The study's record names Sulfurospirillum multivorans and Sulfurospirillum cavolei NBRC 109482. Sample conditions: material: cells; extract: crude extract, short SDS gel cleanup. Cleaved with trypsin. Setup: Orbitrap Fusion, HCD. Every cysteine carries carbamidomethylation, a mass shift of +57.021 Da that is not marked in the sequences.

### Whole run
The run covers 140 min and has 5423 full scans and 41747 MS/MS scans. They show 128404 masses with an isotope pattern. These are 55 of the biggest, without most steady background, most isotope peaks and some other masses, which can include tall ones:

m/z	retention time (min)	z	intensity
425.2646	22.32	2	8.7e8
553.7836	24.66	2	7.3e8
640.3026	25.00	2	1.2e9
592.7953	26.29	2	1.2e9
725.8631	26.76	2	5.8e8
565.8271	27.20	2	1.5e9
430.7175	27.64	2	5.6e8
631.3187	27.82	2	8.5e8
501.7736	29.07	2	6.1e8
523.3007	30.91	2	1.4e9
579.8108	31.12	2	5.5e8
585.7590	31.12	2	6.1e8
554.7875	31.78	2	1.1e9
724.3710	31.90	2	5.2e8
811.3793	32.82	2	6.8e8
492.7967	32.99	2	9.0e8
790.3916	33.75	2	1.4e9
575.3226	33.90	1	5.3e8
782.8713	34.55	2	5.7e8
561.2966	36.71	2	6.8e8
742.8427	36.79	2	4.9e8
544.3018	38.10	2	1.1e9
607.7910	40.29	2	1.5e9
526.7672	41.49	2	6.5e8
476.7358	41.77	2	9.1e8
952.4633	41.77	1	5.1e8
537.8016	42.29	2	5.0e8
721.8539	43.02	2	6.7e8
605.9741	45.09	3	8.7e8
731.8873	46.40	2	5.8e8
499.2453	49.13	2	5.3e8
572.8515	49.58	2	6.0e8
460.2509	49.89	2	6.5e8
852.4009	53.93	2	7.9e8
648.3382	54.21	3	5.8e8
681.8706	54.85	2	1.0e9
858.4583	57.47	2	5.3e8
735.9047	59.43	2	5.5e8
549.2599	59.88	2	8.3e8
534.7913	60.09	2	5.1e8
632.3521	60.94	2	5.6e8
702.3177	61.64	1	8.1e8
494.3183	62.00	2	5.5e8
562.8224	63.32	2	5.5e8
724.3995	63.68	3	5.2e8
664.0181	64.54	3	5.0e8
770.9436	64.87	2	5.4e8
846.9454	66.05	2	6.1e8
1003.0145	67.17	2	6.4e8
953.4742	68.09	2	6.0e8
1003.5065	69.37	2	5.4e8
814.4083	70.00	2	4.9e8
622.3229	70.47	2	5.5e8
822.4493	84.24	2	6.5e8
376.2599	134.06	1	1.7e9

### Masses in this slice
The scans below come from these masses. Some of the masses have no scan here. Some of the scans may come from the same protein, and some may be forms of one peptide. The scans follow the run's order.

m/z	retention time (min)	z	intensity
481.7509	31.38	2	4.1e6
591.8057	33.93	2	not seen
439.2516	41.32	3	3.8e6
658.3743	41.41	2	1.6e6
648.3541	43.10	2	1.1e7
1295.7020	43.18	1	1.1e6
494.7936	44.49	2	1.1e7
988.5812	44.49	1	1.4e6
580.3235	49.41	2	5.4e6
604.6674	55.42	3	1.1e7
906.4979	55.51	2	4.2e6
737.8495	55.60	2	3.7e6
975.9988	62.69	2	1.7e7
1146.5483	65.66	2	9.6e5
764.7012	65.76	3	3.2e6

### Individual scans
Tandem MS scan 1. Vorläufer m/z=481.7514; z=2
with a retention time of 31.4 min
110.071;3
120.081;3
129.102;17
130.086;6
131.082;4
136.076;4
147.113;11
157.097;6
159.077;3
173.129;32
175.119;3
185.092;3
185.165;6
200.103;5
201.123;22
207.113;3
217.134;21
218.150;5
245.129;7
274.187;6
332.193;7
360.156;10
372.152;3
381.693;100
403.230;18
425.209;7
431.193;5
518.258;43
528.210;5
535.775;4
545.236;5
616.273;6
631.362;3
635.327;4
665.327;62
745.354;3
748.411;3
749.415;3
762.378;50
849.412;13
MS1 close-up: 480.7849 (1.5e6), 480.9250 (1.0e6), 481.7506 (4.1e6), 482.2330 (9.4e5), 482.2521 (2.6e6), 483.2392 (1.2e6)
Peptide: ISPFDANAK
Probability correct: 99%
Protein: Peptide chain release factor 2 (prfB, A0AA86DXC6)
Fragment annotation:
147.113	y1 +K
218.150	y2 +A
332.193	y3 +N
403.230	y4 +A
518.258	y5 +D
665.327	y6 +F
762.378	y7 +P
381.693	y7(2+)
849.412	y8 +S
425.209	y8(2+)
201.123	b2 +IS
745.354	b7
129.102	y1-H2O
130.086	y1-NH3
173.129	a2
157.097	SP-CO internal
185.092	SP internal
217.134	PF-CO internal
245.129	PF internal
360.156	PFD internal
372.152	DANA internal
431.193	PFDA internal
545.236	PFDAN internal
616.273	PFDANA internal
120.081	immonium F

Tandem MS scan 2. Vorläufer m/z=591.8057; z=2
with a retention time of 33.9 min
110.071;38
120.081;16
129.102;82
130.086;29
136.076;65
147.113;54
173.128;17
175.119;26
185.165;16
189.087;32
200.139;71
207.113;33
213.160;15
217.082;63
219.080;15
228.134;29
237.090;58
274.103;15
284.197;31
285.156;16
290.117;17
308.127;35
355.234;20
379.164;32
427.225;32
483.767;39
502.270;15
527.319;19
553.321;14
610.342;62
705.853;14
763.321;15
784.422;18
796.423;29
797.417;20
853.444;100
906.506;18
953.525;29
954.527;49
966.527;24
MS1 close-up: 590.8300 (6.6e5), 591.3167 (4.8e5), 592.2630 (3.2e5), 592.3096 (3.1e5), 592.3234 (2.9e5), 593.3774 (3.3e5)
Peptide: SEIGWGHQIR
Probability correct: 99%
Protein: Peptide chain release factor 2 (prfB, A0AA86DXC6)
Fragment annotation:
175.119	y1 +R
553.321	y4 +HQI
610.342	y5 +G
796.423	y6 +W
853.444	y7 +G
427.225	y7(2+)
966.527	y8 +I
483.767	y8(2+)
217.082	b2 +SE
189.087	a2
110.071	immonium H

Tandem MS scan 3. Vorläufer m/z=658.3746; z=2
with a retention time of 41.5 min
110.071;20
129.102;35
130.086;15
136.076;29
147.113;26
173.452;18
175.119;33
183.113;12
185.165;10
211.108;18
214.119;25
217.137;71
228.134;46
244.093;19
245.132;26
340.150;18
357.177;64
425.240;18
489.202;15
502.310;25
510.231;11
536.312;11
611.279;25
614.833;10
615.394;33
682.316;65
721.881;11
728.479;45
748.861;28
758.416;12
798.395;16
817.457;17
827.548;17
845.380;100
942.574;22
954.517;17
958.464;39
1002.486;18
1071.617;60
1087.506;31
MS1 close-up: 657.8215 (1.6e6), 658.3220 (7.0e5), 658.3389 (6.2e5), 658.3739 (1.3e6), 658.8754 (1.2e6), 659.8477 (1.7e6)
Peptide: MIEDVLIAQKR
Probability correct: 99%
Protein: Peptide chain release factor 2 (prfB, A0AA86DXC6)
Fragment annotation:
175.119	y1 +R
502.310	y4 +AQK
615.394	y5 +I
728.479	y6 +L
827.548	y7 +V
942.574	y8 +D
1071.617	y9 +E
536.312	y9(2+)
245.132	b2 +MI
489.202	b4 +ED
217.137	a2
Apparently also in the isolation window: LNELYATYGDR (2+, m/z 657.82): b2 228.134, b3 357.177, y4 510.231, y5 611.279, y6 682.316, y7 845.380, y8 958.464, y9 1087.506

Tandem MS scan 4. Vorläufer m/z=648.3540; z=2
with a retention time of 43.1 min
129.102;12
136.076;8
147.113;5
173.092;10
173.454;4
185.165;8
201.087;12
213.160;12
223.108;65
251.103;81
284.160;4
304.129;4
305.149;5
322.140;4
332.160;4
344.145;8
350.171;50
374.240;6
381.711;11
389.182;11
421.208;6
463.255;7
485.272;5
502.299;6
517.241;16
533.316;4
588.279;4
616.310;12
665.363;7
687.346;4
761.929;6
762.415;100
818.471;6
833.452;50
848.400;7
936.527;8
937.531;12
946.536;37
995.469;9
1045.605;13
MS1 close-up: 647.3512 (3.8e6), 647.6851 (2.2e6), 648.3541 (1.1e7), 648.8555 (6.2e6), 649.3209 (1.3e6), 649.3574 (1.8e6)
Peptide: SYVLAPYQQVK
Probability correct: 99%
Protein: Peptide chain release factor 2 (prfB, A0AA86DXC6)
Fragment annotation:
147.113	y1 +K
374.240	y3 +QV
502.299	y4 +Q
665.363	y5 +Y
762.415	y6 +P
381.711	y6(2+)
833.452	y7 +A
946.536	y8 +L
1045.605	y9 +V
251.103	b2 +SY
350.171	b3 +V
463.255	b4 +L
129.102	y1-H2O
485.272	y4-NH3
332.160	b3-H2O
223.108	a2
185.165	VL-CO internal
213.160	VL internal
389.182	PYQ internal
517.241	PYQQ internal
616.310	PYQQV internal
136.076	immonium Y

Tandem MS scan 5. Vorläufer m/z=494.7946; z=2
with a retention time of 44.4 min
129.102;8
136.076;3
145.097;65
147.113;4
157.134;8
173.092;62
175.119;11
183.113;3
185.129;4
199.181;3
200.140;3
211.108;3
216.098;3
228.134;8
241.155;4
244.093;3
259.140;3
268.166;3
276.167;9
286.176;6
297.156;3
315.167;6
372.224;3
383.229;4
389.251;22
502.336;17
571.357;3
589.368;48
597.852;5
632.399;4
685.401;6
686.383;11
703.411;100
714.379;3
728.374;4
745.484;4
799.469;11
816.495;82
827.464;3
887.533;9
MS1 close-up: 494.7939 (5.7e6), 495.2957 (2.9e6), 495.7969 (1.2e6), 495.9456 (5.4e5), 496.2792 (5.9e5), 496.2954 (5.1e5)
Peptide: TALNSLLTR
Probability correct: 99%
Protein: Peptide chain release factor 2 (prfB, A0AA86DXC6)
Fragment annotation:
175.119	y1 +R
276.167	y2 +T
389.251	y3 +L
502.336	y4 +L
589.368	y5 +S
703.411	y6 +N
816.495	y7 +L
887.533	y8 +A
173.092	b2 +TA
286.176	b3 +L
259.140	y2-NH3
372.224	y3-NH3
571.357	y5-H2O
685.401	y6-H2O
686.383	y6-NH3
799.469	y7-NH3
268.166	b3-H2O
145.097	a2
157.134	AL-CO internal
185.129	AL internal
200.140	LN-CO internal
228.134	LN internal
297.156	LNS-H2O internal
315.167	LNS internal

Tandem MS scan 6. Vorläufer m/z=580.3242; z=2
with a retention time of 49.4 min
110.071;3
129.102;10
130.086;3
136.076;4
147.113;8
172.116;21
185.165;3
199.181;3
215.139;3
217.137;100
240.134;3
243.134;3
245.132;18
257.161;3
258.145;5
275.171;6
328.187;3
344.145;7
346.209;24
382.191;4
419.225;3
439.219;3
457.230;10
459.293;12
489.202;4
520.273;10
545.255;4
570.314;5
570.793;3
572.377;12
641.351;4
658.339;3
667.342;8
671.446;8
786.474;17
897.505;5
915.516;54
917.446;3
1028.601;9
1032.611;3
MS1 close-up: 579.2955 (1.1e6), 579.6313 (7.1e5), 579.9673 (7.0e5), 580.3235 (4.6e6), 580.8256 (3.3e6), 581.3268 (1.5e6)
Against scan 3, the neutral mass is about 156.10 Da lighter. Recurring here: scan 3's b2 and b4. Moved by the same mass: scan 3's y4 to 346.209 (y3 here), y5 to 459.293 (y4 here), y6 to 572.377 (y5 here), y7 to 671.446 (y6 here), y8 to 786.474 (y7 here).
Peptide: MIEDVLIAQK
Probability correct: 99%
Protein: Peptide chain release factor 2 (prfB, A0AA86DXC6)
Fragment annotation:
147.113	y1 +K
275.171	y2 +Q
346.209	y3 +A
459.293	y4 +I
572.377	y5 +L
671.446	y6 +V
786.474	y7 +D
915.516	y8 +E
1028.601	y9 +I
245.132	b2 +MI
489.202	b4 +ED
129.102	y1-H2O
130.086	y1-NH3
257.161	y2-H2O
258.145	y2-NH3
897.505	y8-H2O
217.137	a2
215.139	IE-CO internal
243.134	IE internal
328.187	DVL internal
344.145	EDV internal
457.230	IEDV internal

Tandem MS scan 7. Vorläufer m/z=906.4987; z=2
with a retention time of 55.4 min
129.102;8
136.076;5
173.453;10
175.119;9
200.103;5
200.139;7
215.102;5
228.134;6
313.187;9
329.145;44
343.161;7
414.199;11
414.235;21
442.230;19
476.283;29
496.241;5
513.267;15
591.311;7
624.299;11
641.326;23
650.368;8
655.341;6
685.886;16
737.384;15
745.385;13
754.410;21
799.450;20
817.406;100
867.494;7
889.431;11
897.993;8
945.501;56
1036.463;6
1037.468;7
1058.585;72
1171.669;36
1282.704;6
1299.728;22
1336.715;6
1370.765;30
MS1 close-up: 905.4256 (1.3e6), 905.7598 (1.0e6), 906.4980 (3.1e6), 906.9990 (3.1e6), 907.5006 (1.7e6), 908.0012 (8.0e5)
Peptide: VDNIAQIIKPEDLTSR
Probability correct: 99%
Protein: Peptide chain release factor 2 (prfB, A0AA86DXC6)
Fragment annotation:
175.119	y1 +R
476.283	y4 +LTS
591.311	y5 +D
817.406	y7 +PE
945.501	y8 +K
1058.585	y9 +I
1171.669	y10 +I
1299.728	y11 +Q
650.368	y11(2+)
1370.765	y12 +A
685.886	y12(2+)
799.450	y14(2+) +NI
215.102	b2 +VD
329.145	b3 +N
442.230	b4 +I
513.267	b5 +A
641.326	b6 +Q
754.410	b7 +I
867.494	b8 +I
1336.715	b12
1282.704	y11-NH3
496.241	b5-NH3
624.299	b6-NH3
737.384	b7-NH3
414.235	a4
200.103	AQ internal
200.139	NI-CO internal
228.134	NI internal
313.187	IAQ internal
343.161	DNI internal
414.199	DNIA internal

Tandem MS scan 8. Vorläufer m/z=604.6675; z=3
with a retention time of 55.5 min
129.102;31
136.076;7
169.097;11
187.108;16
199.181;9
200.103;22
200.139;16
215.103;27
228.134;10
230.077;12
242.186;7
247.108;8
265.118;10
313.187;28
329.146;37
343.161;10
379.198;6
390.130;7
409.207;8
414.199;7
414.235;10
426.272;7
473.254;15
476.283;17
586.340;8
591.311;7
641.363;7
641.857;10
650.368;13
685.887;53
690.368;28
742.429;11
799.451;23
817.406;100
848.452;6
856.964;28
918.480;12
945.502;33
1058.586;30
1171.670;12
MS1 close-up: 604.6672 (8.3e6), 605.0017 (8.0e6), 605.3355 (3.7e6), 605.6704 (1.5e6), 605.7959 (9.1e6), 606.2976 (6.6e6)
Same neutral mass as scan 7, at another charge and at about the same time. Shared peaks include that scan's y5, y7, y8, y9, y10, y11(2+), y12(2+) and y14(2+).
Peptide: VDNIAQIIKPEDLTSR
Probability correct: 99%
Protein: Peptide chain release factor 2 (prfB, A0AA86DXC6)
Fragment annotation:
476.283	y4
591.311	y5 +D
817.406	y7 +PE
409.207	y7(2+)
945.502	y8 +K
473.254	y8(2+)
1058.586	y9 +I
1171.670	y10 +I
586.340	y10(2+)
650.368	y11(2+) +Q
685.887	y12(2+) +A
742.429	y13(2+) +I
799.451	y14(2+) +N
856.964	y15(2+) +D
215.103	b2 +VD
329.146	b3 +N
641.363	y11-H2O(2+)
641.857	y11-NH3(2+)
848.452	y15-NH3(2+)
187.108	a2
200.103	AQ internal
200.139	NI-CO internal
228.134	NI internal
230.077	DN internal
242.186	IK internal
313.187	IAQ internal
343.161	DNI internal
414.199	DNIA internal
426.272	IAQI internal

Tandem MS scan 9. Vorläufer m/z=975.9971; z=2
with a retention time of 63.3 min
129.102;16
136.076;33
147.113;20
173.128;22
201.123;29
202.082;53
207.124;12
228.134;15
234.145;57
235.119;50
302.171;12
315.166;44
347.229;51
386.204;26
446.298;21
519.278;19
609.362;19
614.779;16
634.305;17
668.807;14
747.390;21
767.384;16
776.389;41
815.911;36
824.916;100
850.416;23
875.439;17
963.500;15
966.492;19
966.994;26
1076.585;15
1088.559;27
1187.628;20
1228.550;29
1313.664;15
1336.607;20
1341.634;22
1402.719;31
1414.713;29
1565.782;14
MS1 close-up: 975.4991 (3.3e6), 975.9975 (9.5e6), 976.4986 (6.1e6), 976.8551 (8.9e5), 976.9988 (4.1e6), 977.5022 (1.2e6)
Peptide: SNIAYSQVNNILDGDISK
Probability correct: 99%
Protein: Peptide chain release factor 2 (prfB, A0AA86DXC6)
Fragment annotation:
147.113	y1 +K
234.145	y2 +S
347.229	y3 +I
519.278	y5 +GD
634.305	y6 +D
747.390	y7 +L
1088.559	y10 +NNI
1187.628	y11 +V
1402.719	y13 +SQ
1565.782	y14 +Y
202.082	b2 +SN
315.166	b3 +I
386.204	b4 +A
129.102	y1-H2O
966.994	precursor-H2O(2+)
173.128	IS-CO internal
201.123	IS internal
228.134	NI internal
136.076	immonium Y

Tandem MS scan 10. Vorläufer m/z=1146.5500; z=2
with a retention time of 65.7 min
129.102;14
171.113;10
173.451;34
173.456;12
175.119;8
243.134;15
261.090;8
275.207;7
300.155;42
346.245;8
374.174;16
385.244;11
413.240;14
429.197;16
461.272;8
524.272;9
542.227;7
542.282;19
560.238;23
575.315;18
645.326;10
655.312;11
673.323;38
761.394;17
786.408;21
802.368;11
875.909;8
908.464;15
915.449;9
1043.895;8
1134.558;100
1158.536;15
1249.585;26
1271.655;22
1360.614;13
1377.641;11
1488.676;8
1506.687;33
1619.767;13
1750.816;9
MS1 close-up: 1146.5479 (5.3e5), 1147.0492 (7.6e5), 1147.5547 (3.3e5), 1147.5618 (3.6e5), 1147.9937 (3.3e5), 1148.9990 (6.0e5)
Peptide: LGEIEMIEQDPEFWNDAKK
Probability correct: 99%
Protein: Peptide chain release factor 2 (prfB, A0AA86DXC6)
Fragment annotation:
275.207	y2 +KK
346.245	y3 +A
461.272	y4 +D
575.315	y5 +N
761.394	y6 +W
908.464	y7 +F
1134.558	y9 +PE
1249.585	y10 +D
1377.641	y11 +Q
1506.687	y12 +E
1619.767	y13 +I
1750.816	y14 +M
875.909	y14(2+)
171.113	b2 +LG
300.155	b3 +E
413.240	b4 +I
542.282	b5 +E
673.323	b6 +M
786.408	b7 +I
915.449	b8 +E
1158.536	b10 +QD
129.102	y1-H2O
1360.614	y11-NH3
1488.676	y12-H2O
524.272	b5-H2O
655.312	b6-H2O
385.244	a4
645.326	a6
243.134	EI internal
261.090	EM internal
374.174	IEM internal
429.197	GEIE internal

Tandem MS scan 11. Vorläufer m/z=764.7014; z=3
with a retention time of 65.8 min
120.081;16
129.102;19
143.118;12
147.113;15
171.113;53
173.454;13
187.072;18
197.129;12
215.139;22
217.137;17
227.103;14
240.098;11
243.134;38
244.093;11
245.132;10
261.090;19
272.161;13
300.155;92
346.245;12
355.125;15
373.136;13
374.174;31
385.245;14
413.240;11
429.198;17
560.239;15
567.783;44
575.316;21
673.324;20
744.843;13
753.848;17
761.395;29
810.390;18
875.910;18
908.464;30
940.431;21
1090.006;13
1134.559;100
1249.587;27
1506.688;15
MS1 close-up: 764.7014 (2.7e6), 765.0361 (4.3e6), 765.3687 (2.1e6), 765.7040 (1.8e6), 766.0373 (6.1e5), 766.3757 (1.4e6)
Same neutral mass as scan 10, at another charge and at about the same time. The peaks in common include scan 10's y3, y5, y6, y7, y9, y10, y12 and y14(2+).
Peptide: LGEIEMIEQDPEFWNDAKK
Probability correct: 99%
Protein: Peptide chain release factor 2 (prfB, A0AA86DXC6)
Fragment annotation:
147.113	y1 +K
346.245	y3 +AK
575.316	y5 +ND
761.395	y6 +W
908.464	y7 +F
1134.559	y9 +PE
567.783	y9(2+)
1249.587	y10 +D
1506.688	y12 +EQ
753.848	y12(2+)
810.390	y13(2+) +I
875.910	y14(2+) +M
940.431	y15(2+) +E
1090.006	y18(2+) +GEI
171.113	b2 +LG
300.155	b3 +E
413.240	b4 +I
673.324	b6 +EM
129.102	y1-H2O
744.843	y12-H2O(2+)
143.118	a2
272.161	a3
385.245	a4
187.072	GE internal
215.139	EI-CO internal
217.137	MI-CO internal
227.103	PE internal
243.134	EI internal
244.093	QD internal
245.132	MI internal
261.090	EM internal
355.125	EQD-H2O internal
373.136	EQD internal
374.174	IEM internal
429.198	GEIE internal
120.081	immonium F

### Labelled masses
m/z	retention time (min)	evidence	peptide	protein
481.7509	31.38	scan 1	ISPFDANAK	prfB
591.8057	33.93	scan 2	SEIGWGHQIR	prfB
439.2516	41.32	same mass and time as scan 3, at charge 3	MIEDVLIAQKR	prfB
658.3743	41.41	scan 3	MIEDVLIAQKR	prfB
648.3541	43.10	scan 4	SYVLAPYQQVK	prfB
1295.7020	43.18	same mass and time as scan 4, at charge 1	SYVLAPYQQVK	prfB
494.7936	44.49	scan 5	TALNSLLTR	prfB
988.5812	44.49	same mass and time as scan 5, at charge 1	TALNSLLTR	prfB
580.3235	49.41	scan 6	MIEDVLIAQK	prfB
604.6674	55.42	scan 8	VDNIAQIIKPEDLTSR	prfB
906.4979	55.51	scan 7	VDNIAQIIKPEDLTSR	prfB
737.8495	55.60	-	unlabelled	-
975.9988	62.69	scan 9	SNIAYSQVNNILDGDISK	prfB
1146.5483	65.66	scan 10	LGEIEMIEQDPEFWNDAKK	prfB
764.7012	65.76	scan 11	LGEIEMIEQDPEFWNDAKK	prfB

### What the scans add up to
- Scans 1, 2, 3, 4, 5, 6, 7, 8, 9, 10 and 11: 9 peptides of Peptide chain release factor 2 (prfB, A0AA86DXC6). These scans cover residues 17-51, 60-68, 203-211, 312-332 and 336-364 of its 364 residues.